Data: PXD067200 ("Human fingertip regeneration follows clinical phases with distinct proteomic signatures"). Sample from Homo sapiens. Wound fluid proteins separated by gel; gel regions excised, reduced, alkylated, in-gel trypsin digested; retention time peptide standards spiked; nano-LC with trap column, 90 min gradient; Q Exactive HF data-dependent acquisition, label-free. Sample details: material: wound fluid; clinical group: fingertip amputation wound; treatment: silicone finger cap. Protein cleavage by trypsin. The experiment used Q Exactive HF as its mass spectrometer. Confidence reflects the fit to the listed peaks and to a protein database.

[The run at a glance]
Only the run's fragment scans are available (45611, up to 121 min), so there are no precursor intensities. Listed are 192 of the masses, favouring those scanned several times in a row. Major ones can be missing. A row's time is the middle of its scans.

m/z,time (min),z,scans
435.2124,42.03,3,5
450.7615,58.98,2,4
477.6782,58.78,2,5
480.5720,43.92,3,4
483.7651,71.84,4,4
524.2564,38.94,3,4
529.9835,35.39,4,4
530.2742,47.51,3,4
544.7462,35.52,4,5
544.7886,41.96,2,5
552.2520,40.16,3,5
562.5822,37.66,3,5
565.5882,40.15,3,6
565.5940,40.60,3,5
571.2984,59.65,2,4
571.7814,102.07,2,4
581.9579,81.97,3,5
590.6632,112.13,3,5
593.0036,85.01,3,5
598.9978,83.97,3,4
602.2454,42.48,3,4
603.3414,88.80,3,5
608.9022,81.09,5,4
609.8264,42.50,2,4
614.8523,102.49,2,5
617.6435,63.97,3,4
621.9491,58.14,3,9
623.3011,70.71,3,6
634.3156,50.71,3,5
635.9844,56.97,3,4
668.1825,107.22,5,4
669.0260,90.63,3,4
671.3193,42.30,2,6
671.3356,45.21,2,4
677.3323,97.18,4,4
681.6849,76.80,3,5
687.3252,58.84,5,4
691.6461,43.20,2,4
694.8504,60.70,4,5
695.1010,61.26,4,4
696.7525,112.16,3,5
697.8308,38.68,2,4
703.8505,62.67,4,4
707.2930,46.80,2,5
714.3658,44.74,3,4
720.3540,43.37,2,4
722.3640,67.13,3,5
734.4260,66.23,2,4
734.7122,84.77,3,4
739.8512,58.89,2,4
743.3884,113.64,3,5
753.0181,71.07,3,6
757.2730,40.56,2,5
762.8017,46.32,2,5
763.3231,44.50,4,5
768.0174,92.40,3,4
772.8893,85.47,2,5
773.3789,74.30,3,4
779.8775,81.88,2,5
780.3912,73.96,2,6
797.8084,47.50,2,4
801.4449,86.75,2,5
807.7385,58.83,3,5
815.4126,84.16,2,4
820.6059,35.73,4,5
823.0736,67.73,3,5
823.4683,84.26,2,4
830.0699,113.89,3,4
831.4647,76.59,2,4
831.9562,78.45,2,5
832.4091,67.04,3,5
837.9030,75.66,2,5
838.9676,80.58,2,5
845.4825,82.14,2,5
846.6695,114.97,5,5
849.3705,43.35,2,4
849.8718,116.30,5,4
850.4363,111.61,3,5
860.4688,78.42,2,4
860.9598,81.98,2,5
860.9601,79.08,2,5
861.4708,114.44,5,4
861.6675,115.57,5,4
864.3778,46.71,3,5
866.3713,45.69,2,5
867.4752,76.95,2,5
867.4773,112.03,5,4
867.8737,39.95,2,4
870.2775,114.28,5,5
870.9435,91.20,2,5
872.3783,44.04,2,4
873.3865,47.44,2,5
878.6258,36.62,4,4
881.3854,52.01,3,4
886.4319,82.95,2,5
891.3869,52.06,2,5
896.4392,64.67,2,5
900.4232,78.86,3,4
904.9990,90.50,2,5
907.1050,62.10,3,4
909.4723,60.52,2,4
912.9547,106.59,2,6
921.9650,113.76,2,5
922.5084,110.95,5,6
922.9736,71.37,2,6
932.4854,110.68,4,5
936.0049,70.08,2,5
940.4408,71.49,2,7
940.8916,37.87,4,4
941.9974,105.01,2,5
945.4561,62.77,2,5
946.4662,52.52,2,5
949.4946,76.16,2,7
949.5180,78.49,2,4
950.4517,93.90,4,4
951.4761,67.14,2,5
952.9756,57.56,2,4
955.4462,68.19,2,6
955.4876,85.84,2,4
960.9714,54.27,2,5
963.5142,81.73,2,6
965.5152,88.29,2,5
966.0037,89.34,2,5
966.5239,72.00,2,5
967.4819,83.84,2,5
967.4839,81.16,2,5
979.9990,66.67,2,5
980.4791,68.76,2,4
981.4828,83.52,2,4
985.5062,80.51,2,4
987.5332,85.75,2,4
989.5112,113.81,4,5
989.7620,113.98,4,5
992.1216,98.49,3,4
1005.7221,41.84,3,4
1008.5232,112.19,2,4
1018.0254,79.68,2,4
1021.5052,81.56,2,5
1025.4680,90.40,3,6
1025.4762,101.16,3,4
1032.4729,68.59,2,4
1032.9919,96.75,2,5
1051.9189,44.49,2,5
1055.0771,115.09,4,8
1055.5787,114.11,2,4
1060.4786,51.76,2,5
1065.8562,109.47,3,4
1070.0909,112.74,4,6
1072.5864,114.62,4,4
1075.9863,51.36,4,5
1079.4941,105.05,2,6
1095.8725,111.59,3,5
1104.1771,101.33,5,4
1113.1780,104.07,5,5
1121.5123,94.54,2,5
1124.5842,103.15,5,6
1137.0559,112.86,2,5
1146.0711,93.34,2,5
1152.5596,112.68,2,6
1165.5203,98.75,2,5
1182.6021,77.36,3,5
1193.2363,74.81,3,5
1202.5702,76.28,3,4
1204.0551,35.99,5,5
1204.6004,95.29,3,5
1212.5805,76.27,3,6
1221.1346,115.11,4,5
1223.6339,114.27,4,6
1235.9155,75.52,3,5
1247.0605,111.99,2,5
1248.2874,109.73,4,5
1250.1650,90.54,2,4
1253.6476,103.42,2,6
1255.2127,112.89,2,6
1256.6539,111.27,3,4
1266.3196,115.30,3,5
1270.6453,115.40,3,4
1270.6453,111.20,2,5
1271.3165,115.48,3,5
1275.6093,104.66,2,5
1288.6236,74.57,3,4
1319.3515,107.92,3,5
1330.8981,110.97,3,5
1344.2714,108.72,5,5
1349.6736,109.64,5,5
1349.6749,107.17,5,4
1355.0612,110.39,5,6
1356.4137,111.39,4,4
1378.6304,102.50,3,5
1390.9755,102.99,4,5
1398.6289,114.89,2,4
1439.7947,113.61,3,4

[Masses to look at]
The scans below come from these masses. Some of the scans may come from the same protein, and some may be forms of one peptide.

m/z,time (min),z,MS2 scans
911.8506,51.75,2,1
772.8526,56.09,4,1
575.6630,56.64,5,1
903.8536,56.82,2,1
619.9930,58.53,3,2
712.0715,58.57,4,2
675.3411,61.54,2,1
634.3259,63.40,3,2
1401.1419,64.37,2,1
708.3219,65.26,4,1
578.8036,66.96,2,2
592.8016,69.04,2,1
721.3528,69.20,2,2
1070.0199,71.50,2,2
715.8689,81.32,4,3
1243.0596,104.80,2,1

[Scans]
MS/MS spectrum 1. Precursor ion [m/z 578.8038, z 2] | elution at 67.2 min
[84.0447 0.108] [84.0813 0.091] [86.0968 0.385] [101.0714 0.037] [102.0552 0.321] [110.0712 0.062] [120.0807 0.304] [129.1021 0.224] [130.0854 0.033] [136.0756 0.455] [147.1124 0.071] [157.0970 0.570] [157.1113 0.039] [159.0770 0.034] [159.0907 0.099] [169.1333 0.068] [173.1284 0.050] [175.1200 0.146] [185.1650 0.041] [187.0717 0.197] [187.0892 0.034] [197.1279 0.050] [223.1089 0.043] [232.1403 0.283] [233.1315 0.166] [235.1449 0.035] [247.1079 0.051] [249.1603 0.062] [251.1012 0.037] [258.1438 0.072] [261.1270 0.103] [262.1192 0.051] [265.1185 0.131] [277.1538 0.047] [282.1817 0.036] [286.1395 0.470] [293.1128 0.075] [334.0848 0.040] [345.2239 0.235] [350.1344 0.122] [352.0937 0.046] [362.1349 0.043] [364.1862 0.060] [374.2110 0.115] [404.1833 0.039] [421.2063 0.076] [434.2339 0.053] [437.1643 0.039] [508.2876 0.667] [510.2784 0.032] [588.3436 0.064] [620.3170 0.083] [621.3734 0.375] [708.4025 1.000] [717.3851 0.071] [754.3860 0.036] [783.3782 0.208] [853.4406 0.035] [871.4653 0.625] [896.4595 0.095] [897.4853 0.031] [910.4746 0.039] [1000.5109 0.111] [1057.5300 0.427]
Proposed sequence: VGEYSLYIGR (secure)
Peak labels:
[84.0447 0.108](Imm-E-H2O) [84.0813 0.091](unknown) [86.0968 0.385](Imm-L/I) [101.0714 0.037](unknown) [102.0552 0.321](Imm-E) [110.0712 0.062](unknown) [120.0807 0.304](unknown) [129.1021 0.224](a2) [130.0854 0.033](unknown) [136.0756 0.455](Imm-Y) [147.1124 0.071](unknown) [157.0970 0.570](b2) [157.1113 0.039](unknown) [159.0770 0.034](int. GE-CO) [159.0907 0.099](unknown) [169.1333 0.068](unknown) [173.1284 0.050](unknown) [175.1200 0.146](y1) [185.1650 0.041](unknown) [187.0717 0.197](int. GE) [187.0892 0.034](unknown) [197.1279 0.050](unknown) [223.1089 0.043](int. YS-CO) [232.1403 0.283](y2) [233.1315 0.166](unknown) [235.1449 0.035](unknown) [247.1079 0.051](unknown) [249.1603 0.062](int. LY-CO) [251.1012 0.037](int. YS) [258.1438 0.072](a3) [261.1270 0.103](unknown) [262.1192 0.051](unknown) [265.1185 0.131](int. EY-CO) [277.1538 0.047](int. LY) [282.1817 0.036](unknown) [286.1395 0.470](b3) [293.1128 0.075](int. EY) [334.0848 0.040](unknown) [345.2239 0.235](y3) [350.1344 0.122](int. GEY) [352.0937 0.046](unknown) [362.1349 0.043](unknown) [364.1862 0.060](int. YSL) [374.2110 0.115](unknown) [404.1833 0.039](unknown) [421.2063 0.076](unknown) [434.2339 0.053](unknown) [437.1643 0.039](int. GEYS) [508.2876 0.667](y4) [510.2784 0.032](unknown) [588.3436 0.064](unknown) [620.3170 0.083](unknown) [621.3734 0.375](y5) [708.4025 1.000](y6) [717.3851 0.071](unknown) [754.3860 0.036](unknown) [783.3782 0.208](unknown) [853.4406 0.035](unknown) [871.4653 0.625](y7) [896.4595 0.095](unknown) [897.4853 0.031](unknown) [910.4746 0.039](unknown) [1000.5109 0.111](y8) [1057.5300 0.427](y9)

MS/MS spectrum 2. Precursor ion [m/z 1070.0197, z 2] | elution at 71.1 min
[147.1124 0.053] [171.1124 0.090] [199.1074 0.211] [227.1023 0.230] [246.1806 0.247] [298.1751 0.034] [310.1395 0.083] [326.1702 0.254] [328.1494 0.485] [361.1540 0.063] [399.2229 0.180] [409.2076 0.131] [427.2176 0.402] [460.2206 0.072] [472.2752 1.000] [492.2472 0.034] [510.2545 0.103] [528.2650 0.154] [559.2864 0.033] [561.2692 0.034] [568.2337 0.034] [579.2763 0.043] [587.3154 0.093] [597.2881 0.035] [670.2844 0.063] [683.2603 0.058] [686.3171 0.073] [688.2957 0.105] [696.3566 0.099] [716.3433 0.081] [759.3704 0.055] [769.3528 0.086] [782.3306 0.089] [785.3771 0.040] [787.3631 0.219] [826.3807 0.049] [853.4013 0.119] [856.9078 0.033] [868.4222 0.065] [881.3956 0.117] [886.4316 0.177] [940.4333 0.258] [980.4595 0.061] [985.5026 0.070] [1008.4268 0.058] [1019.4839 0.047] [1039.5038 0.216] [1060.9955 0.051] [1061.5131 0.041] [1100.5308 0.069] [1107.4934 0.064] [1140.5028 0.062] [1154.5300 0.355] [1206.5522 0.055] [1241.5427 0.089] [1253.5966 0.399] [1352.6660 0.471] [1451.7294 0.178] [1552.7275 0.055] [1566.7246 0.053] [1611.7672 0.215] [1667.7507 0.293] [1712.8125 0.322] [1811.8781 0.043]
Proposed sequence: TPEVTC[Carbamidomethyl]VVVDVSHEDPEVK (secure)
Peak labels:
[147.1124 0.053](y1) [171.1124 0.090](a2) [199.1074 0.211](b2) [227.1023 0.230](int. PE) [246.1806 0.247](y2) [298.1751 0.034](unknown) [310.1395 0.083](b3-H2O) [326.1702 0.254](int. PEV) [328.1494 0.485](b3) [361.1540 0.063](int. VTC[Carbamidomethyl]) [399.2229 0.180](a4) [409.2076 0.131](b4-H2O) [427.2176 0.402](b4) [460.2206 0.072](int. VTC[Carbamidomethyl]V) [472.2752 1.000](y4) [492.2472 0.034](unknown) [510.2545 0.103](b5-H2O) [528.2650 0.154](b5) [559.2864 0.033](unknown) [561.2692 0.034](unknown) [568.2337 0.034](unknown) [579.2763 0.043](unknown) [587.3154 0.093](unknown) [597.2881 0.035](unknown) [670.2844 0.063](b6-H2O) [683.2603 0.058](unknown) [686.3171 0.073](int. PEVTC[Carbamidomethyl]V) [688.2957 0.105](b6) [696.3566 0.099](unknown) [716.3433 0.081](y6) [759.3704 0.055](a7) [769.3528 0.086](b7-H2O) [782.3306 0.089](unknown) [785.3771 0.040](unknown) [787.3631 0.219](b7) [826.3807 0.049](unknown) [853.4013 0.119](y7) [856.9078 0.033](y15++) [868.4222 0.065](b8-H2O) [881.3956 0.117](unknown) [886.4316 0.177](b8) [940.4333 0.258](y8) [980.4595 0.061](unknown) [985.5026 0.070](b9) [1008.4268 0.058](unknown) [1019.4839 0.047](y18++) [1039.5038 0.216](y9) [1060.9955 0.051](unknown) [1061.5131 0.041](unknown) [1100.5308 0.069](b10) [1107.4934 0.064](unknown) [1140.5028 0.062](unknown) [1154.5300 0.355](y10) [1206.5522 0.055](unknown) [1241.5427 0.089](unknown) [1253.5966 0.399](y11) [1352.6660 0.471](y12) [1451.7294 0.178](y13) [1552.7275 0.055](b14) [1566.7246 0.053](unknown) [1611.7672 0.215](y14) [1667.7507 0.293](b15) [1712.8125 0.322](y15) [1811.8781 0.043](y16)

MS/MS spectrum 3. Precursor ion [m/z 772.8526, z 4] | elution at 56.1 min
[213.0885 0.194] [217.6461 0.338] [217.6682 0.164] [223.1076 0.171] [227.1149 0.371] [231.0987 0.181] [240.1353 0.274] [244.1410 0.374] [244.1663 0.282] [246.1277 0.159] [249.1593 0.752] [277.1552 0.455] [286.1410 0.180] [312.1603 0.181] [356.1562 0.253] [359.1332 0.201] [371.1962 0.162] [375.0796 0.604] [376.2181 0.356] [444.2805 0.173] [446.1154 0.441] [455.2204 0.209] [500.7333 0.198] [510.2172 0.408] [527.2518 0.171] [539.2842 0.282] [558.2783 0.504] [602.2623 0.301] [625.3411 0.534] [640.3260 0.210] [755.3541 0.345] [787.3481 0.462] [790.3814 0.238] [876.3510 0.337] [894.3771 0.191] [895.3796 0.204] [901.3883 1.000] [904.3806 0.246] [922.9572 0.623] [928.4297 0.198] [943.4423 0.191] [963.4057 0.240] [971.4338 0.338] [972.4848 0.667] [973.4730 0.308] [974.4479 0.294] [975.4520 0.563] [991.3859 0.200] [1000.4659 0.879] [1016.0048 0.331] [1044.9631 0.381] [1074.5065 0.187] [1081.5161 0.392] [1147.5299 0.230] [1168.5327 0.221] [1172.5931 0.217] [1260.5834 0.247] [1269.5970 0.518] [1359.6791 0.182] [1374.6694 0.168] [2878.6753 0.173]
Proposed sequence: none found

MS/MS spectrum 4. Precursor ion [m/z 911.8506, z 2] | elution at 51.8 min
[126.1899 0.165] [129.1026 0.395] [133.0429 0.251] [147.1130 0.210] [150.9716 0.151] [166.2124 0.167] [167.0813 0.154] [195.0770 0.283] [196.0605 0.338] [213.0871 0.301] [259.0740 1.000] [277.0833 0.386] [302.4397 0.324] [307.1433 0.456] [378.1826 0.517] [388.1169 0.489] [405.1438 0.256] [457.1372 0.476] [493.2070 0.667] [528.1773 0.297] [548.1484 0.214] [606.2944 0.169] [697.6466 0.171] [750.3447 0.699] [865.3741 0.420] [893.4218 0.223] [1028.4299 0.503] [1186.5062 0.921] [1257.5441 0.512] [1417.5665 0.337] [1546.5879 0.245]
Proposed sequence: EM[Oxidation]EC[Carbamidomethyl]AGTYDGSIDAC[Carbamidomethyl]K (secure)
Peak labels:
[126.1899 0.165](unknown) [129.1026 0.395](y1-H2O) [133.0429 0.251](Imm-C(cam)) [147.1130 0.210](y1) [150.9716 0.151](unknown) [166.2124 0.167](unknown) [167.0813 0.154](unknown) [195.0770 0.283](unknown) [196.0605 0.338](unknown) [213.0871 0.301](b2-CH4SO) [259.0740 1.000](b2-H2O) [277.0833 0.386](b2) [302.4397 0.324](unknown) [307.1433 0.456](y2) [378.1826 0.517](y3) [388.1169 0.489](b3-H2O) [405.1438 0.256](unknown) [457.1372 0.476](unknown) [493.2070 0.667](y4) [528.1773 0.297](unknown) [548.1484 0.214](b4-H2O) [606.2944 0.169](y5) [697.6466 0.171](unknown) [750.3447 0.699](y7) [865.3741 0.420](y8) [893.4218 0.223](unknown) [1028.4299 0.503](y9) [1186.5062 0.921](y11) [1257.5441 0.512](y12) [1417.5665 0.337](y13) [1546.5879 0.245](y14)

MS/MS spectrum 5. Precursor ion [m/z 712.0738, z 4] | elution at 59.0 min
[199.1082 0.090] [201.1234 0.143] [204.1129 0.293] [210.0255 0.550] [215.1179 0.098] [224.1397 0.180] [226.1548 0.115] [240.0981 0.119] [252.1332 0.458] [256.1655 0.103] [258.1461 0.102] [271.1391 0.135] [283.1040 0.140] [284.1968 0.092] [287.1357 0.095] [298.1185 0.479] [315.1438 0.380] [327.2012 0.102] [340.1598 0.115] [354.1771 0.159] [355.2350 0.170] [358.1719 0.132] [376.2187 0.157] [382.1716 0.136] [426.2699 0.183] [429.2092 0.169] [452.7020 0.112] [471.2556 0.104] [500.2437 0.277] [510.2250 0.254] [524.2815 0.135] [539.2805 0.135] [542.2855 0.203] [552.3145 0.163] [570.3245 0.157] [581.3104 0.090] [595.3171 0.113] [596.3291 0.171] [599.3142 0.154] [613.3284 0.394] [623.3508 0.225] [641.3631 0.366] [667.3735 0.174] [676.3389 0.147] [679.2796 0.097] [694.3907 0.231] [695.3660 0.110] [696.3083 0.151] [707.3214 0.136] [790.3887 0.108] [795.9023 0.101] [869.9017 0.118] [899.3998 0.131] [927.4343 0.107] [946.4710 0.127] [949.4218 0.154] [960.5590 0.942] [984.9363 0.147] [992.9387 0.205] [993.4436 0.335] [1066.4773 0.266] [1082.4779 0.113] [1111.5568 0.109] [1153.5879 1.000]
Proposed sequence: WQQGNVFSC[Carbamidomethyl]S[Formyl]VM[Oxidation]HEALHNHYTQK (outside chance)
Peak labels:
[199.1082 0.090](unknown) [201.1234 0.143](unknown) [204.1129 0.293](unknown) [210.0255 0.550](unknown) [215.1179 0.098](unknown) [224.1397 0.180](unknown) [226.1548 0.115](unknown) [240.0981 0.119](unknown) [252.1332 0.458](unknown) [256.1655 0.103](unknown) [258.1461 0.102](y2-NH3) [271.1391 0.135](unknown) [283.1040 0.140](unknown) [284.1968 0.092](unknown) [287.1357 0.095](unknown) [298.1185 0.479](b2-NH3) [315.1438 0.380](b2) [327.2012 0.102](unknown) [340.1598 0.115](unknown) [354.1771 0.159](unknown) [355.2350 0.170](unknown) [358.1719 0.132](unknown) [376.2187 0.157](y3) [382.1716 0.136](unknown) [426.2699 0.183](unknown) [429.2092 0.169](unknown) [452.7020 0.112](unknown) [471.2556 0.104](unknown) [500.2437 0.277](unknown) [510.2250 0.254](unknown) [524.2815 0.135](unknown) [539.2805 0.135](y4) [542.2855 0.203](unknown) [552.3145 0.163](unknown) [570.3245 0.157](unknown) [581.3104 0.090](unknown) [595.3171 0.113](unknown) [596.3291 0.171](unknown) [599.3142 0.154](unknown) [613.3284 0.394](unknown) [623.3508 0.225](unknown) [641.3631 0.366](unknown) [667.3735 0.174](unknown) [676.3389 0.147](y5) [679.2796 0.097](unknown) [694.3907 0.231](unknown) [695.3660 0.110](unknown) [696.3083 0.151](b6-NH3) [707.3214 0.136](unknown) [790.3887 0.108](y6) [795.9023 0.101](unknown) [869.9017 0.118](y14++) [899.3998 0.131](unknown) [927.4343 0.107](y7) [946.4710 0.127](unknown) [949.4218 0.154](unknown) [960.5590 0.942](unknown) [984.9363 0.147](y16-NH3++) [992.9387 0.205](unknown) [993.4436 0.335](y16++) [1066.4773 0.266](unknown) [1082.4779 0.113](unknown) [1111.5568 0.109](y9) [1153.5879 1.000](unknown)

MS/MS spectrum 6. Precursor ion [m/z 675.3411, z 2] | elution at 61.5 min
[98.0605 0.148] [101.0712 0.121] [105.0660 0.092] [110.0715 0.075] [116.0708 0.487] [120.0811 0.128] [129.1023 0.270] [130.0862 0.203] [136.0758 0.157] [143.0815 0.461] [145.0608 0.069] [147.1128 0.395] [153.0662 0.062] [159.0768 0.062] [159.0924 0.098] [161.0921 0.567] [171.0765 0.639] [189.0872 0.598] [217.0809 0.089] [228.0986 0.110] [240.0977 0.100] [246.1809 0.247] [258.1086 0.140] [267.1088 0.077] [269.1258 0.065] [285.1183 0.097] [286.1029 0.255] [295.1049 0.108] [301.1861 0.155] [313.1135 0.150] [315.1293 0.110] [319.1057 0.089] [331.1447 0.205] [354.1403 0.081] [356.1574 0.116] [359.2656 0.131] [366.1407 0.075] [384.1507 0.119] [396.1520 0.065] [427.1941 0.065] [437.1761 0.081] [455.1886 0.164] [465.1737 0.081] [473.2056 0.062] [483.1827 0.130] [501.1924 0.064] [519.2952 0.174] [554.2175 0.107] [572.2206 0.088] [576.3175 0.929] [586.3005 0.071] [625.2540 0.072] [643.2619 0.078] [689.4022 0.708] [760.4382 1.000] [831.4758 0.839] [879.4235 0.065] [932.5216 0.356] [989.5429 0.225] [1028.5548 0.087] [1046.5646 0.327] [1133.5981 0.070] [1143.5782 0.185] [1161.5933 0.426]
Proposed sequence: STS[Formyl]GGTAALGC[Carbamidomethyl]LVK (probable)
Peak labels:
[98.0605 0.148](unknown) [101.0712 0.121](unknown) [105.0660 0.092](unknown) [110.0715 0.075](unknown) [116.0708 0.487](unknown) [120.0811 0.128](unknown) [129.1023 0.270](y1-H2O) [130.0862 0.203](y1-NH3) [136.0758 0.157](unknown) [143.0815 0.461](int. AA) [145.0608 0.069](unknown) [147.1128 0.395](y1) [153.0662 0.062](unknown) [159.0768 0.062](int. GT) [159.0924 0.098](unknown) [161.0921 0.567](a2) [171.0765 0.639](b2-H2O) [189.0872 0.598](b2) [217.0809 0.089](int. TS[Formyl]) [228.0986 0.110](unknown) [240.0977 0.100](unknown) [246.1809 0.247](y2) [258.1086 0.140](unknown) [267.1088 0.077](unknown) [269.1258 0.065](unknown) [285.1183 0.097](unknown) [286.1029 0.255](b3-H2O) [295.1049 0.108](unknown) [301.1861 0.155](unknown) [313.1135 0.150](unknown) [315.1293 0.110](unknown) [319.1057 0.089](unknown) [331.1447 0.205](int. LGC[Carbamidomethyl]) [354.1403 0.081](unknown) [356.1574 0.116](unknown) [359.2656 0.131](y3) [366.1407 0.075](unknown) [384.1507 0.119](unknown) [396.1520 0.065](unknown) [427.1941 0.065](unknown) [437.1761 0.081](unknown) [455.1886 0.164](unknown) [465.1737 0.081](unknown) [473.2056 0.062](unknown) [483.1827 0.130](unknown) [501.1924 0.064](b6-H2O) [519.2952 0.174](y4) [554.2175 0.107](unknown) [572.2206 0.088](unknown) [576.3175 0.929](y5) [586.3005 0.071](unknown) [625.2540 0.072](unknown) [643.2619 0.078](b8-H2O) [689.4022 0.708](y6) [760.4382 1.000](y7) [831.4758 0.839](y8) [879.4235 0.065](unknown) [932.5216 0.356](y9) [989.5429 0.225](y10) [1028.5548 0.087](y11-H2O) [1046.5646 0.327](y11) [1133.5981 0.070](unknown) [1143.5782 0.185](y12-H2O) [1161.5933 0.426](y12)

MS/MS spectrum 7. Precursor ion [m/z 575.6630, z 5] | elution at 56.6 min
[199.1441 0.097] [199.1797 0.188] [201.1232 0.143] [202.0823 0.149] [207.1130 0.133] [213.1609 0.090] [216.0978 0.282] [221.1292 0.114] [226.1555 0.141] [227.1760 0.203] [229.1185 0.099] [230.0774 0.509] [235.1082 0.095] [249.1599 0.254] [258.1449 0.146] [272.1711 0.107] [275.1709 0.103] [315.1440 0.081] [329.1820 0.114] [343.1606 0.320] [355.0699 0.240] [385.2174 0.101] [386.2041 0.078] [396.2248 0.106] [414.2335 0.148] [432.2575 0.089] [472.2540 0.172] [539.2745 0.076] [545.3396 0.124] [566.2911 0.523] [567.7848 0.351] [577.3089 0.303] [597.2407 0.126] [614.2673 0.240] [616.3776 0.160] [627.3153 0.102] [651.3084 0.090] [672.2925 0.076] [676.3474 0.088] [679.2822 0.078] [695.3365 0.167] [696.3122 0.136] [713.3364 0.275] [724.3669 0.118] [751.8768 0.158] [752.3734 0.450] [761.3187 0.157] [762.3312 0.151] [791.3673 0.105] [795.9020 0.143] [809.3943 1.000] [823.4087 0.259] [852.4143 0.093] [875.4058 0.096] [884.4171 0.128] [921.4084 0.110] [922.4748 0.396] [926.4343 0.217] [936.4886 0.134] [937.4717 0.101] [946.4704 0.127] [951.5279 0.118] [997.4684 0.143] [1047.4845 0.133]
Proposed sequence: WQQGNVFSC[Carbamidomethyl]SVM[Oxidation]HEALH[Carbamidomethyl]NHYTQK (outside chance); or WQQGNVFSC[Carbamidomethyl]SVM[Oxidation]H[Carbamidomethyl]EALHNHYTQK (outside chance); or WQQGNVFSC[Carbamidomethyl]SVM[Oxidation]HE[Carbamidomethyl]ALHNHYTQK (outside chance)
The site of the modification is ambiguous.
Peak labels under the best match:
[199.1441 0.097](unknown) [199.1797 0.188](unknown) [201.1232 0.143](unknown) [202.0823 0.149](unknown) [207.1130 0.133](unknown) [213.1609 0.090](unknown) [216.0978 0.282](unknown) [221.1292 0.114](unknown) [226.1555 0.141](unknown) [227.1760 0.203](unknown) [229.1185 0.099](unknown) [230.0774 0.509](unknown) [235.1082 0.095](unknown) [249.1599 0.254](unknown) [258.1449 0.146](y2-NH3) [272.1711 0.107](unknown) [275.1709 0.103](y2) [315.1440 0.081](b2) [329.1820 0.114](unknown) [343.1606 0.320](unknown) [355.0699 0.240](unknown) [385.2174 0.101](unknown) [386.2041 0.078](unknown) [396.2248 0.106](unknown) [414.2335 0.148](unknown) [432.2575 0.089](unknown) [472.2540 0.172](unknown) [539.2745 0.076](y4) [545.3396 0.124](unknown) [566.2911 0.523](unknown) [567.7848 0.351](unknown) [577.3089 0.303](unknown) [597.2407 0.126](b5-NH3) [614.2673 0.240](b5) [616.3776 0.160](unknown) [627.3153 0.102](unknown) [651.3084 0.090](unknown) [672.2925 0.076](y16+++) [676.3474 0.088](y5) [679.2822 0.078](unknown) [695.3365 0.167](b6-H2O) [696.3122 0.136](b6-NH3) [713.3364 0.275](b6) [724.3669 0.118](unknown) [751.8768 0.158](unknown) [752.3734 0.450](unknown) [761.3187 0.157](unknown) [762.3312 0.151](unknown) [791.3673 0.105](y12++) [795.9020 0.143](unknown) [809.3943 1.000](unknown) [823.4087 0.259](unknown) [852.4143 0.093](y14-CH4SO++) [875.4058 0.096](y14-H2O++) [884.4171 0.128](y14++) [921.4084 0.110](unknown) [922.4748 0.396](unknown) [926.4343 0.217](unknown) [936.4886 0.134](unknown) [937.4717 0.101](unknown) [946.4704 0.127](unknown) [951.5279 0.118](unknown) [997.4684 0.143](unknown) [1047.4845 0.133](unknown)

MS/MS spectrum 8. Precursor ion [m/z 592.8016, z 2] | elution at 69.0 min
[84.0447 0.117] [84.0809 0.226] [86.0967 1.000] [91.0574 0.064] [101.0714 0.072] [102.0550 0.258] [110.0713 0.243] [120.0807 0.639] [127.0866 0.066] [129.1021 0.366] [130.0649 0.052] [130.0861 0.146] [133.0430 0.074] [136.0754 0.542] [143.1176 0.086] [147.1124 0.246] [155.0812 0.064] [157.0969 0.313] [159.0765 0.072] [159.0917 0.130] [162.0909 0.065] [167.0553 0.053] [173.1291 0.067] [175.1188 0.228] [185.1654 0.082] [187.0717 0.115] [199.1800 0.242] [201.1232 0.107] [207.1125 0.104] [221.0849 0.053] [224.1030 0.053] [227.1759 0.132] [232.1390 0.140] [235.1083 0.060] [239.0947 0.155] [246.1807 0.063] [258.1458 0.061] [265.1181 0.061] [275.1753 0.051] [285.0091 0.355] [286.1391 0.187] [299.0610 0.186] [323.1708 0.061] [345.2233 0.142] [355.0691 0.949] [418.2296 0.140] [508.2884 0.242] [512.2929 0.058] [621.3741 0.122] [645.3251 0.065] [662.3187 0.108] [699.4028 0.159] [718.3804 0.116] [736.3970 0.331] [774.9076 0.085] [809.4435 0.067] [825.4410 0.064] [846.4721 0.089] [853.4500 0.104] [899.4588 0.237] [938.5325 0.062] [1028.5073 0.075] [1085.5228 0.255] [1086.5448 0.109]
Compared with scan 1, the neutral mass is about 28.00 Da heavier. The peaks in common include scan 1's b2, b3, y1, y2, y3, y4 and y5. Shifted by that mass: scan 1's y6 to 736.3970, y7 to 899.4588, y8 to 1028.5073, y9 to 1085.5228.
Proposed sequence: VGEYS[Formyl]LYIGR (probable)
Peak labels:
[84.0447 0.117](Imm-E-H2O) [84.0809 0.226](unknown) [86.0967 1.000](Imm-L/I) [91.0574 0.064](unknown) [101.0714 0.072](unknown) [102.0550 0.258](Imm-E) [110.0713 0.243](unknown) [120.0807 0.639](unknown) [127.0866 0.066](unknown) [129.1021 0.366](a2) [130.0649 0.052](unknown) [130.0861 0.146](unknown) [133.0430 0.074](unknown) [136.0754 0.542](Imm-Y) [143.1176 0.086](unknown) [147.1124 0.246](unknown) [155.0812 0.064](unknown) [157.0969 0.313](b2) [159.0765 0.072](unknown) [159.0917 0.130](unknown) [162.0909 0.065](unknown) [167.0553 0.053](unknown) [173.1291 0.067](unknown) [175.1188 0.228](y1) [185.1654 0.082](unknown) [187.0717 0.115](unknown) [199.1800 0.242](unknown) [201.1232 0.107](unknown) [207.1125 0.104](unknown) [221.0849 0.053](unknown) [224.1030 0.053](unknown) [227.1759 0.132](unknown) [232.1390 0.140](y2) [235.1083 0.060](unknown) [239.0947 0.155](unknown) [246.1807 0.063](unknown) [258.1458 0.061](a3) [265.1181 0.061](unknown) [275.1753 0.051](unknown) [285.0091 0.355](unknown) [286.1391 0.187](b3) [299.0610 0.186](unknown) [323.1708 0.061](unknown) [345.2233 0.142](y3) [355.0691 0.949](unknown) [418.2296 0.140](unknown) [508.2884 0.242](y4) [512.2929 0.058](unknown) [621.3741 0.122](y5) [645.3251 0.065](unknown) [662.3187 0.108](unknown) [699.4028 0.159](unknown) [718.3804 0.116](y6-H2O) [736.3970 0.331](y6) [774.9076 0.085](unknown) [809.4435 0.067](unknown) [825.4410 0.064](unknown) [846.4721 0.089](unknown) [853.4500 0.104](unknown) [899.4588 0.237](y7) [938.5325 0.062](unknown) [1028.5073 0.075](y8) [1085.5228 0.255](y9) [1086.5448 0.109](unknown)

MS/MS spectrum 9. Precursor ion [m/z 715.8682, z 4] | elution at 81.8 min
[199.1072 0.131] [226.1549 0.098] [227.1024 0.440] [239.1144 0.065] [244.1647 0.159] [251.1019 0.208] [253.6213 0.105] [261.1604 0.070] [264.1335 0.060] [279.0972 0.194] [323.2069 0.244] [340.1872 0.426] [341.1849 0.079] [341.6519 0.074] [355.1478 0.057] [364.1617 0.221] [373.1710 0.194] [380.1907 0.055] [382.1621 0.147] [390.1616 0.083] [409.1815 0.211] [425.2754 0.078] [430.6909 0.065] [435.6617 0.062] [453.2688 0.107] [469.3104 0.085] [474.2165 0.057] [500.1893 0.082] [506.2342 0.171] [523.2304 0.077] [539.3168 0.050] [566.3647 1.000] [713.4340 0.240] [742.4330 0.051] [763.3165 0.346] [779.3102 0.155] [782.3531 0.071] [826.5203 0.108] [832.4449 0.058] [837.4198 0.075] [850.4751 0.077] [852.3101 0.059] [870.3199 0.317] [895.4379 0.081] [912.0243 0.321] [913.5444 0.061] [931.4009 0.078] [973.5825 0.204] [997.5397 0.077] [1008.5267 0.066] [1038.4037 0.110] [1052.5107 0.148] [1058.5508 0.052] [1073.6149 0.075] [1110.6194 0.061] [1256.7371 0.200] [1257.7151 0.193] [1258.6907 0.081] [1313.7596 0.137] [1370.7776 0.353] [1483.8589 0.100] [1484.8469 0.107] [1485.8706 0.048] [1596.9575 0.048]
Proposed sequence: THTC[Carbamidomethyl]PP[Oxidation]C[Carbamidomethyl]PAPELLGGPSVFLFPPKPK (outside chance); or THTC[Carbamidomethyl]P[Oxidation]PC[Carbamidomethyl]PAPELLGGPSVFLFPPKPK (outside chance)
The site of the modification is ambiguous.
Peak labels under the best match:
[199.1072 0.131](unknown) [226.1549 0.098](y2-H2O) [227.1024 0.440](unknown) [239.1144 0.065](b2) [244.1647 0.159](y2) [251.1019 0.208](unknown) [253.6213 0.105](unknown) [261.1604 0.070](unknown) [264.1335 0.060](unknown) [279.0972 0.194](unknown) [323.2069 0.244](int. PPK) [340.1872 0.426](int. PEL) [341.1849 0.079](unknown) [341.6519 0.074](unknown) [355.1478 0.057](unknown) [364.1617 0.221](unknown) [373.1710 0.194](unknown) [380.1907 0.055](unknown) [382.1621 0.147](unknown) [390.1616 0.083](unknown) [409.1815 0.211](unknown) [425.2754 0.078](unknown) [430.6909 0.065](unknown) [435.6617 0.062](b7++) [453.2688 0.107](int. PELL) [469.3104 0.085](y4) [474.2165 0.057](unknown) [500.1893 0.082](b4) [506.2342 0.171](unknown) [523.2304 0.077](unknown) [539.3168 0.050](unknown) [566.3647 1.000](y5) [713.4340 0.240](y6) [742.4330 0.051](y14++) [763.3165 0.346](unknown) [779.3102 0.155](unknown) [782.3531 0.071](unknown) [826.5203 0.108](y7) [832.4449 0.058](unknown) [837.4198 0.075](unknown) [850.4751 0.077](unknown) [852.3101 0.059](b7-H2O) [870.3199 0.317](b7) [895.4379 0.081](unknown) [912.0243 0.321](y17++) [913.5444 0.061](unknown) [931.4009 0.078](unknown) [973.5825 0.204](y8) [997.5397 0.077](unknown) [1008.5267 0.066](unknown) [1038.4037 0.110](b9) [1052.5107 0.148](unknown) [1058.5508 0.052](unknown) [1073.6149 0.075](unknown) [1110.6194 0.061](unknown) [1256.7371 0.200](y11) [1257.7151 0.193](unknown) [1258.6907 0.081](unknown) [1313.7596 0.137](y12) [1370.7776 0.353](y13) [1483.8589 0.100](y14) [1484.8469 0.107](unknown) [1485.8706 0.048](unknown) [1596.9575 0.048](y15)

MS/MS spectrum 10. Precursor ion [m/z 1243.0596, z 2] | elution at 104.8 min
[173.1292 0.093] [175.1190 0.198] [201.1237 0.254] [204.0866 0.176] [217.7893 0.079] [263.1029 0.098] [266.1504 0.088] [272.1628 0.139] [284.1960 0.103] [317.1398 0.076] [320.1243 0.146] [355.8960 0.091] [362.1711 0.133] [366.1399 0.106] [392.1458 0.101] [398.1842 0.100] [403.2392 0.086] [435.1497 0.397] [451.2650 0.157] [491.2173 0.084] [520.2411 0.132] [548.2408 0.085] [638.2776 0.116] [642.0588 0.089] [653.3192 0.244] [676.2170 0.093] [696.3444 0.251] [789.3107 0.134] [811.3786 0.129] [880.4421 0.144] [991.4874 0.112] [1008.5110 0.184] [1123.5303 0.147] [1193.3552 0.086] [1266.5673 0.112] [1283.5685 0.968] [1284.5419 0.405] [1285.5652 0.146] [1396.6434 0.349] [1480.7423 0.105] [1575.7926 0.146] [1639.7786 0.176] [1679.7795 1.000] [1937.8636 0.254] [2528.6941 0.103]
Proposed sequence: DGFDISGNPWIC[Carbamidomethyl]DQNLSDLYR (secure)
Peak labels:
[173.1292 0.093](int. IS-CO) [175.1190 0.198](y1) [201.1237 0.254](int. IS) [204.0866 0.176](unknown) [217.7893 0.079](unknown) [263.1029 0.098](int. FD) [266.1504 0.088](unknown) [272.1628 0.139](unknown) [284.1960 0.103](unknown) [317.1398 0.076](unknown) [320.1243 0.146](b3) [355.8960 0.091](unknown) [362.1711 0.133](unknown) [366.1399 0.106](unknown) [392.1458 0.101](unknown) [398.1842 0.100](int. NPW) [403.2392 0.086](unknown) [435.1497 0.397](b4) [451.2650 0.157](y3) [491.2173 0.084](unknown) [520.2411 0.132](a5) [548.2408 0.085](b5) [638.2776 0.116](unknown) [642.0588 0.089](unknown) [653.3192 0.244](y5) [676.2170 0.093](unknown) [696.3444 0.251](unknown) [789.3107 0.134](b8-NH3) [811.3786 0.129](unknown) [880.4421 0.144](y7) [991.4874 0.112](y8-NH3) [1008.5110 0.184](y8) [1123.5303 0.147](y9) [1193.3552 0.086](unknown) [1266.5673 0.112](unknown) [1283.5685 0.968](y10) [1284.5419 0.405](unknown) [1285.5652 0.146](unknown) [1396.6434 0.349](y11) [1480.7423 0.105](unknown) [1575.7926 0.146](unknown) [1639.7786 0.176](unknown) [1679.7795 1.000](y13) [1937.8636 0.254](y16) [2528.6941 0.103](unknown)

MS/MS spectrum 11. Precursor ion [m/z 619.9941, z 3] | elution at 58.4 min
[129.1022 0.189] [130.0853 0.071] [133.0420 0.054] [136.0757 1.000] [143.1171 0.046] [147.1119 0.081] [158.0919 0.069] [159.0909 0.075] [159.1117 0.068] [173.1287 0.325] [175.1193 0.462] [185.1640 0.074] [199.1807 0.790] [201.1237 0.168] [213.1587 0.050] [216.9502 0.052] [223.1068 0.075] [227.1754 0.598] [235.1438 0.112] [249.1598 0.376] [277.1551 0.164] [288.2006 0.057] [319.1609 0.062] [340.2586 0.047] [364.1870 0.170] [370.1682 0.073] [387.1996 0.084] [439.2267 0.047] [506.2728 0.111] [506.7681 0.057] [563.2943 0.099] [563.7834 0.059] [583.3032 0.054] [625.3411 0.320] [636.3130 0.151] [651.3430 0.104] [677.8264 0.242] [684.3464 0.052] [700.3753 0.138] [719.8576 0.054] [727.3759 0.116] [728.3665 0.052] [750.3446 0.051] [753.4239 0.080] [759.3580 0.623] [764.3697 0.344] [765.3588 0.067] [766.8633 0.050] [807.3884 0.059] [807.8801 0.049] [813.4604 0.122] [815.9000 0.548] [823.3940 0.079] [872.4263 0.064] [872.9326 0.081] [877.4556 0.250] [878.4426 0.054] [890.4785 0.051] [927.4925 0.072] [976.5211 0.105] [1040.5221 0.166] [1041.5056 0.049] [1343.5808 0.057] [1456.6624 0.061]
Proposed sequence: ILKC[Carbamidomethyl]SEQSLIEFFNK as its M+2 isotope (outside chance)
Peak labels:
[129.1022 0.189](y1-H2O) [130.0853 0.071](y1-NH3) [133.0420 0.054](Imm-C(cam)) [136.0757 1.000](unknown) [143.1171 0.046](unknown) [147.1119 0.081](y1) [158.0919 0.069](unknown) [159.0909 0.075](unknown) [159.1117 0.068](unknown) [173.1287 0.325](unknown) [175.1193 0.462](unknown) [185.1640 0.074](unknown) [199.1807 0.790](a2) [201.1237 0.168](unknown) [213.1587 0.050](unknown) [216.9502 0.052](unknown) [223.1068 0.075](unknown) [227.1754 0.598](b2) [235.1438 0.112](unknown) [249.1598 0.376](unknown) [277.1551 0.164](unknown) [288.2006 0.057](unknown) [319.1609 0.062](unknown) [340.2586 0.047](unknown) [364.1870 0.170](unknown) [370.1682 0.073](unknown) [387.1996 0.084](unknown) [439.2267 0.047](unknown) [506.2728 0.111](unknown) [506.7681 0.057](unknown) [563.2943 0.099](y9++) [563.7834 0.059](unknown) [583.3032 0.054](unknown) [625.3411 0.320](unknown) [636.3130 0.151](unknown) [651.3430 0.104](b11++) [677.8264 0.242](unknown) [684.3464 0.052](y5) [700.3753 0.138](unknown) [719.8576 0.054](unknown) [727.3759 0.116](unknown) [728.3665 0.052](unknown) [750.3446 0.051](unknown) [753.4239 0.080](unknown) [759.3580 0.623](unknown) [764.3697 0.344](unknown) [765.3588 0.067](unknown) [766.8633 0.050](unknown) [807.3884 0.059](unknown) [807.8801 0.049](unknown) [813.4604 0.122](unknown) [815.9000 0.548](unknown) [823.3940 0.079](unknown) [872.4263 0.064](unknown) [872.9326 0.081](unknown) [877.4556 0.250](unknown) [878.4426 0.054](unknown) [890.4785 0.051](unknown) [927.4925 0.072](unknown) [976.5211 0.105](unknown) [1040.5221 0.166](unknown) [1041.5056 0.049](unknown) [1343.5808 0.057](unknown) [1456.6624 0.061](unknown)

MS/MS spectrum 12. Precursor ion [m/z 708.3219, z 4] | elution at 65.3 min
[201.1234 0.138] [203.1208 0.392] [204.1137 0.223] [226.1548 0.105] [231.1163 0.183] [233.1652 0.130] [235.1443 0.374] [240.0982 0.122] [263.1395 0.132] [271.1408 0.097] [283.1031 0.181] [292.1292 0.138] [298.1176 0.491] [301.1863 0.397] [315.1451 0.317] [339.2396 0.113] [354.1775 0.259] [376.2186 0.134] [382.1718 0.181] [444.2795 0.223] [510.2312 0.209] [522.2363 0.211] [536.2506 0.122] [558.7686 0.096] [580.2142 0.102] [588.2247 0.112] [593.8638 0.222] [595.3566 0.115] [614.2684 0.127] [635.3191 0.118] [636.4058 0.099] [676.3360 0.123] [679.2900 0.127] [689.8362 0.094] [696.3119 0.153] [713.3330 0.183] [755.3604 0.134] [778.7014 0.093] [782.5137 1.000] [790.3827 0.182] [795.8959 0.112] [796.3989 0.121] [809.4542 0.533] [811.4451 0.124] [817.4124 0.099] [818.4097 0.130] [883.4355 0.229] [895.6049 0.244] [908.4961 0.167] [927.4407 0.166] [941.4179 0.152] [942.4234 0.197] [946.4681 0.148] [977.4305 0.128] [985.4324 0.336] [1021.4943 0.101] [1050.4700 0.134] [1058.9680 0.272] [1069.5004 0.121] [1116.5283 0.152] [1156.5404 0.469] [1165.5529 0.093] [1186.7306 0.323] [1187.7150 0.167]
Proposed sequence: WQEGNVFSC[Carbamidomethyl]S[Formyl]VMHEALHNHYTQK (outside chance); or WQEGNVFS[Formyl]C[Carbamidomethyl]SVMHEALHNHYTQK (outside chance)
The site of the modification is ambiguous.
Peak labels under the best match:
[201.1234 0.138](unknown) [203.1208 0.392](unknown) [204.1137 0.223](unknown) [226.1548 0.105](unknown) [231.1163 0.183](unknown) [233.1652 0.130](unknown) [235.1443 0.374](unknown) [240.0982 0.122](unknown) [263.1395 0.132](unknown) [271.1408 0.097](int. GNV) [283.1031 0.181](unknown) [292.1292 0.138](unknown) [298.1176 0.491](b2-NH3) [301.1863 0.397](unknown) [315.1451 0.317](b2) [339.2396 0.113](unknown) [354.1775 0.259](unknown) [376.2186 0.134](y3) [382.1718 0.181](unknown) [444.2795 0.223](unknown) [510.2312 0.209](unknown) [522.2363 0.211](unknown) [536.2506 0.122](unknown) [558.7686 0.096](unknown) [580.2142 0.102](unknown) [588.2247 0.112](unknown) [593.8638 0.222](unknown) [595.3566 0.115](unknown) [614.2684 0.127](unknown) [635.3191 0.118](unknown) [636.4058 0.099](unknown) [676.3360 0.123](y5) [679.2900 0.127](unknown) [689.8362 0.094](unknown) [696.3119 0.153](b6-H2O) [713.3330 0.183](unknown) [755.3604 0.134](unknown) [778.7014 0.093](unknown) [782.5137 1.000](unknown) [790.3827 0.182](y6) [795.8959 0.112](unknown) [796.3989 0.121](unknown) [809.4542 0.533](unknown) [811.4451 0.124](unknown) [817.4124 0.099](unknown) [818.4097 0.130](unknown) [883.4355 0.229](unknown) [895.6049 0.244](unknown) [908.4961 0.167](unknown) [927.4407 0.166](y7) [941.4179 0.152](unknown) [942.4234 0.197](unknown) [946.4681 0.148](unknown) [977.4305 0.128](unknown) [985.4324 0.336](y16++) [1021.4943 0.101](unknown) [1050.4700 0.134](unknown) [1058.9680 0.272](y17++) [1069.5004 0.121](unknown) [1116.5283 0.152](unknown) [1156.5404 0.469](unknown) [1165.5529 0.093](unknown) [1186.7306 0.323](unknown) [1187.7150 0.167](unknown)

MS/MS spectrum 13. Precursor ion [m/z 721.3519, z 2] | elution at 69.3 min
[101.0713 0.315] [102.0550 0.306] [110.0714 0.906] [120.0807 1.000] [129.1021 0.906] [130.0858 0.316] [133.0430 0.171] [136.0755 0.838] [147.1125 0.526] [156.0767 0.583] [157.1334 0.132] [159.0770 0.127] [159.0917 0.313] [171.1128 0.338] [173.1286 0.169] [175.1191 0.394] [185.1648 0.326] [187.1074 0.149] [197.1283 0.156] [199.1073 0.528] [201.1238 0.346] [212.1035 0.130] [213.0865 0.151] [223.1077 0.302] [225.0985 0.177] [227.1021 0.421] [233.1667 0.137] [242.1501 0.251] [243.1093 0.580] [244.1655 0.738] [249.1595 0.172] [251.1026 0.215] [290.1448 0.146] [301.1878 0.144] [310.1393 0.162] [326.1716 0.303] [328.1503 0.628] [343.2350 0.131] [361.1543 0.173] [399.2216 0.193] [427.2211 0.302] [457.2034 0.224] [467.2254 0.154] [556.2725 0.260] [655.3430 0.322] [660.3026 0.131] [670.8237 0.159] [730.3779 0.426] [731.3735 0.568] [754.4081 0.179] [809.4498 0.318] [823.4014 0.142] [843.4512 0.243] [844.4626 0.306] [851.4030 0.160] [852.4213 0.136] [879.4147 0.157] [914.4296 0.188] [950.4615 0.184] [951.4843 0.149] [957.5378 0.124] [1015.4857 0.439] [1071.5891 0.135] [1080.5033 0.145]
Relative to scan 2, this peptide measures about 697.34 Da lighter. Shared peaks include scan 2's b2, b3 and b4. Shifted by that mass: that scan's y10 to 457.2034 (y4 here), y11 to 556.2725 (y5 here), y12 to 655.3430 (y6 here), y13 to 754.4081 (y7 here), y15 to 1015.4857 (y9 here).
Proposed sequence: TPEVTC[Carbamidomethyl]VVVDVSH (secure)
Peak labels:
[101.0713 0.315](unknown) [102.0550 0.306](Imm-E) [110.0714 0.906](Imm-H) [120.0807 1.000](unknown) [129.1021 0.906](unknown) [130.0858 0.316](unknown) [133.0430 0.171](Imm-C(cam)) [136.0755 0.838](unknown) [147.1125 0.526](unknown) [156.0767 0.583](y1) [157.1334 0.132](unknown) [159.0770 0.127](unknown) [159.0917 0.313](unknown) [171.1128 0.338](a2) [173.1286 0.169](unknown) [175.1191 0.394](unknown) [185.1648 0.326](unknown) [187.1074 0.149](unknown) [197.1283 0.156](unknown) [199.1073 0.528](b2) [201.1238 0.346](unknown) [212.1035 0.130](unknown) [213.0865 0.151](unknown) [223.1077 0.302](unknown) [225.0985 0.177](y2-H2O) [227.1021 0.421](unknown) [233.1667 0.137](unknown) [242.1501 0.251](unknown) [243.1093 0.580](y2) [244.1655 0.738](unknown) [249.1595 0.172](unknown) [251.1026 0.215](unknown) [290.1448 0.146](unknown) [301.1878 0.144](unknown) [310.1393 0.162](b3-H2O) [326.1716 0.303](int. PEV) [328.1503 0.628](b3) [343.2350 0.131](unknown) [361.1543 0.173](int. VTC[Carbamidomethyl]) [399.2216 0.193](a4) [427.2211 0.302](b4) [457.2034 0.224](y4) [467.2254 0.154](unknown) [556.2725 0.260](y5) [655.3430 0.322](y6) [660.3026 0.131](unknown) [670.8237 0.159](y12++) [730.3779 0.426](unknown) [731.3735 0.568](unknown) [754.4081 0.179](y7) [809.4498 0.318](unknown) [823.4014 0.142](unknown) [843.4512 0.243](unknown) [844.4626 0.306](unknown) [851.4030 0.160](unknown) [852.4213 0.136](unknown) [879.4147 0.157](unknown) [914.4296 0.188](unknown) [950.4615 0.184](unknown) [951.4843 0.149](unknown) [957.5378 0.124](unknown) [1015.4857 0.439](y9) [1071.5891 0.135](unknown) [1080.5033 0.145](unknown)

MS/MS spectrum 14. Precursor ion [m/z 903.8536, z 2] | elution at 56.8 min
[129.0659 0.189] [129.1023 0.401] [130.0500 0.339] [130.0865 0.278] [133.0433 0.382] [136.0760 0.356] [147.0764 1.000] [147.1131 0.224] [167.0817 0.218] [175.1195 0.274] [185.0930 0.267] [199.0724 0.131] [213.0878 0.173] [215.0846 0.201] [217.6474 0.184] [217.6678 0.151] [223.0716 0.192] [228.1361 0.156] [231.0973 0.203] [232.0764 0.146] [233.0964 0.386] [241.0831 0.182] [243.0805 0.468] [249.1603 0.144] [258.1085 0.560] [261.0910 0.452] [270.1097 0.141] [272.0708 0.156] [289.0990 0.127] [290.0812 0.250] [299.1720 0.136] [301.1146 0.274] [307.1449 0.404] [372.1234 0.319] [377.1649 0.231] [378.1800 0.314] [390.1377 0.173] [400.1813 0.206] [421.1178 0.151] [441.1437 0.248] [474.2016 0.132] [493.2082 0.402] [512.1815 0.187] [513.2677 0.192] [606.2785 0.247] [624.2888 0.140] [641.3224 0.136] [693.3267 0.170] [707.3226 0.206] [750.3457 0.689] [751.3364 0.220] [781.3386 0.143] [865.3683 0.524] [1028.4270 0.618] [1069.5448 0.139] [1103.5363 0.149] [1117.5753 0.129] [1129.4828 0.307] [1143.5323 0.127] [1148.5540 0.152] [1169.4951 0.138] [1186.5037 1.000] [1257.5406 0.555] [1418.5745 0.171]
Against scan 4, the neutral mass is about 15.99 Da lighter. The peaks in common include scan 4's y2, y3, y4, y7, y8, y9, y11 and y12. Shifted by that mass: that scan's b2 to 261.0910.
Proposed sequence: EMEC[Carbamidomethyl]AGTYDGSIDAC[Carbamidomethyl]K (secure)
Peak labels:
[129.0659 0.189](int. AG) [129.1023 0.401](y1-H2O) [130.0500 0.339](unknown) [130.0865 0.278](y1-NH3) [133.0433 0.382](Imm-C(cam)) [136.0760 0.356](Imm-Y) [147.0764 1.000](unknown) [147.1131 0.224](y1) [167.0817 0.218](unknown) [175.1195 0.274](unknown) [185.0930 0.267](unknown) [199.0724 0.131](unknown) [213.0878 0.173](unknown) [215.0846 0.201](unknown) [217.6474 0.184](unknown) [217.6678 0.151](unknown) [223.0716 0.192](unknown) [228.1361 0.156](unknown) [231.0973 0.203](unknown) [232.0764 0.146](int. C[Carbamidomethyl]A) [233.0964 0.386](a2) [241.0831 0.182](unknown) [243.0805 0.468](b2-H2O) [249.1603 0.144](unknown) [258.1085 0.560](unknown) [261.0910 0.452](b2) [270.1097 0.141](unknown) [272.0708 0.156](int. EC[Carbamidomethyl]-H2O) [289.0990 0.127](int. C[Carbamidomethyl]AG) [290.0812 0.250](int. EC[Carbamidomethyl]) [299.1720 0.136](unknown) [301.1146 0.274](unknown) [307.1449 0.404](y2) [372.1234 0.319](b3-H2O) [377.1649 0.231](unknown) [378.1800 0.314](y3) [390.1377 0.173](b3) [400.1813 0.206](unknown) [421.1178 0.151](unknown) [441.1437 0.248](unknown) [474.2016 0.132](unknown) [493.2082 0.402](y4) [512.1815 0.187](unknown) [513.2677 0.192](unknown) [606.2785 0.247](unknown) [624.2888 0.140](unknown) [641.3224 0.136](unknown) [693.3267 0.170](y6) [707.3226 0.206](unknown) [750.3457 0.689](y7) [751.3364 0.220](unknown) [781.3386 0.143](unknown) [865.3683 0.524](y8) [1028.4270 0.618](y9) [1069.5448 0.139](unknown) [1103.5363 0.149](unknown) [1117.5753 0.129](unknown) [1129.4828 0.307](y10) [1143.5323 0.127](unknown) [1148.5540 0.152](unknown) [1169.4951 0.138](unknown) [1186.5037 1.000](y11) [1257.5406 0.555](y12) [1418.5745 0.171](unknown)

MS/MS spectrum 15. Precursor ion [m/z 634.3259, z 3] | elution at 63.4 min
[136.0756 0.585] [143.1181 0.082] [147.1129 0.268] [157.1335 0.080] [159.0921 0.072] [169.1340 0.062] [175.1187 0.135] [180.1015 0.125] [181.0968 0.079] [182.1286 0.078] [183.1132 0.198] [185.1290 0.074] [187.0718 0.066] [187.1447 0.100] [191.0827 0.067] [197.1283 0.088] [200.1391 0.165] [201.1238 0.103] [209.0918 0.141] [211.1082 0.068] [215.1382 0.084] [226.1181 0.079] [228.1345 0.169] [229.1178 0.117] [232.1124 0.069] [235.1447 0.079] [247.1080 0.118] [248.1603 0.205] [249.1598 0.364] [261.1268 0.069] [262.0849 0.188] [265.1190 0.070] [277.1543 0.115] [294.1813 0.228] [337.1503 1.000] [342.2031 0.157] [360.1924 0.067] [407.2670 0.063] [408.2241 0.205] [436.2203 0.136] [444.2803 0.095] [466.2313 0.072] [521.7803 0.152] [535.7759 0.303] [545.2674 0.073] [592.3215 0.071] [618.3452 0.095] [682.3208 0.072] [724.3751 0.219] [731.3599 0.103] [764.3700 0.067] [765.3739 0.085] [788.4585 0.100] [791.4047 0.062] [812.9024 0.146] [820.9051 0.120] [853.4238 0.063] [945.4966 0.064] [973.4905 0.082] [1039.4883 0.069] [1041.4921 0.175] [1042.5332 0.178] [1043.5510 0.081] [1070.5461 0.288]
Proposed sequence: EPQVYTLPPS[Formyl]RDELTK (outside chance)
Peak labels:
[136.0756 0.585](Imm-Y) [143.1181 0.082](unknown) [147.1129 0.268](y1) [157.1335 0.080](unknown) [159.0921 0.072](unknown) [169.1340 0.062](unknown) [175.1187 0.135](unknown) [180.1015 0.125](unknown) [181.0968 0.079](unknown) [182.1286 0.078](unknown) [183.1132 0.198](unknown) [185.1290 0.074](unknown) [187.0718 0.066](unknown) [187.1447 0.100](unknown) [191.0827 0.067](unknown) [197.1283 0.088](unknown) [200.1391 0.165](unknown) [201.1238 0.103](unknown) [209.0918 0.141](b2-H2O) [211.1082 0.068](unknown) [215.1382 0.084](unknown) [226.1181 0.079](unknown) [228.1345 0.169](unknown) [229.1178 0.117](unknown) [232.1124 0.069](unknown) [235.1447 0.079](unknown) [247.1080 0.118](unknown) [248.1603 0.205](y2) [249.1598 0.364](unknown) [261.1268 0.069](unknown) [262.0849 0.188](unknown) [265.1190 0.070](unknown) [277.1543 0.115](unknown) [294.1813 0.228](unknown) [337.1503 1.000](b3-H2O) [342.2031 0.157](unknown) [360.1924 0.067](unknown) [407.2670 0.063](unknown) [408.2241 0.205](unknown) [436.2203 0.136](b4-H2O) [444.2803 0.095](unknown) [466.2313 0.072](unknown) [521.7803 0.152](unknown) [535.7759 0.303](y9++) [545.2674 0.073](unknown) [592.3215 0.071](y10++) [618.3452 0.095](unknown) [682.3208 0.072](unknown) [724.3751 0.219](y12++) [731.3599 0.103](unknown) [764.3700 0.067](unknown) [765.3739 0.085](unknown) [788.4585 0.100](unknown) [791.4047 0.062](unknown) [812.9024 0.146](unknown) [820.9051 0.120](unknown) [853.4238 0.063](unknown) [945.4966 0.064](unknown) [973.4905 0.082](y8) [1039.4883 0.069](unknown) [1041.4921 0.175](unknown) [1042.5332 0.178](unknown) [1043.5510 0.081](unknown) [1070.5461 0.288](y9)

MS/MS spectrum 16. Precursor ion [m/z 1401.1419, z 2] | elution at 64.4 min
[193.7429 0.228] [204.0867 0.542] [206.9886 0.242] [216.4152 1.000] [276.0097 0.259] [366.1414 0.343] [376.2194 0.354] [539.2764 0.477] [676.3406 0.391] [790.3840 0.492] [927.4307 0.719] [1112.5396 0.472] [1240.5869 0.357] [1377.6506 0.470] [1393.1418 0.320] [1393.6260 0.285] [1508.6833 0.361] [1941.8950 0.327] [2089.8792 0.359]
Proposed sequence: WQQGNVFSC[Carbamidomethyl]SVMHEALHNHYTQK (probable)
Peak labels:
[193.7429 0.228](unknown) [204.0867 0.542](unknown) [206.9886 0.242](unknown) [216.4152 1.000](unknown) [276.0097 0.259](unknown) [366.1414 0.343](unknown) [376.2194 0.354](y3) [539.2764 0.477](y4) [676.3406 0.391](y5) [790.3840 0.492](y6) [927.4307 0.719](y7) [1112.5396 0.472](unknown) [1240.5869 0.357](y10) [1377.6506 0.470](y11) [1393.1418 0.320](unknown) [1393.6260 0.285](unknown) [1508.6833 0.361](y12) [1941.8950 0.327](y16) [2089.8792 0.359](unknown)

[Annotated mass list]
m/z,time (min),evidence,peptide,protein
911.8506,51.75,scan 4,EM[Oxidation]EC[Carbamidomethyl]AGTYDGSIDAC[Carbamidomethyl]K,CFI
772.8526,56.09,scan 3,unknown,-
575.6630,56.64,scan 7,WQQGNVFSC[Carbamidomethyl]SVM[Oxidation]HEALH[Carbamidomethyl]NHYTQK (only a guess),"Immunoglobulin gamma-1 heavy chain (P0DOX5) (or a close relative), if the peptide is right"
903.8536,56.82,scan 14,EMEC[Carbamidomethyl]AGTYDGSIDAC[Carbamidomethyl]K,CFI
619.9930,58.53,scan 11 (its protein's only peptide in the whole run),ILKC[Carbamidomethyl]SEQSLIEFFNK as its M+2 isotope (only a guess),"RBL2, if the peptide is right (rests on one peptide)"
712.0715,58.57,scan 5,WQQGNVFSC[Carbamidomethyl]S[Formyl]VM[Oxidation]HEALHNHYTQK (only a guess),"Immunoglobulin gamma-1 heavy chain (P0DOX5) (or a close relative), if the peptide is right"
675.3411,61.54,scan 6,STS[Formyl]GGTAALGC[Carbamidomethyl]LVK,Immunoglobulin gamma-1 heavy chain (P0DOX5) (or a close relative)
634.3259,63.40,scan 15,EPQVYTLPPS[Formyl]RDELTK (only a guess),"Immunoglobulin gamma-1 heavy chain (P0DOX5) (or a close relative), if the peptide is right"
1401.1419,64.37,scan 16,WQQGNVFSC[Carbamidomethyl]SVMHEALHNHYTQK,Immunoglobulin gamma-1 heavy chain (P0DOX5) (or a close relative)
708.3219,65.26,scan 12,WQEGNVFSC[Carbamidomethyl]S[Formyl]VMHEALHNHYTQK (only a guess),"IGHG4, if the peptide is right"
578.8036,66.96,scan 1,VGEYSLYIGR,APCS
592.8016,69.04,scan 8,VGEYS[Formyl]LYIGR,APCS
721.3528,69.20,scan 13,TPEVTC[Carbamidomethyl]VVVDVSH,Immunoglobulin gamma-1 heavy chain (P0DOX5) (or a close relative)
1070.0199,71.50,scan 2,TPEVTC[Carbamidomethyl]VVVDVSHEDPEVK,Immunoglobulin gamma-1 heavy chain (P0DOX5) (or a close relative)
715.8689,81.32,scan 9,THTC[Carbamidomethyl]PP[Oxidation]C[Carbamidomethyl]PAPELLGGPSVFLFPPKPK (only a guess),"Immunoglobulin gamma-1 heavy chain (P0DOX5) (or a close relative), if the peptide is right"
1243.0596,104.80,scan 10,DGFDISGNPWIC[Carbamidomethyl]DQNLSDLYR,LRG1

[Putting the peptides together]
- Scans 2, 6, 13 and 16: 4 peptides of Immunoglobulin gamma-1 heavy chain (P0DOX5). These scans cover residues 136-149, 258-276 and 419-441 of its 449 residues. Each could also come from a close relative. Scans 5, 7, 9 and 15 may belong here too.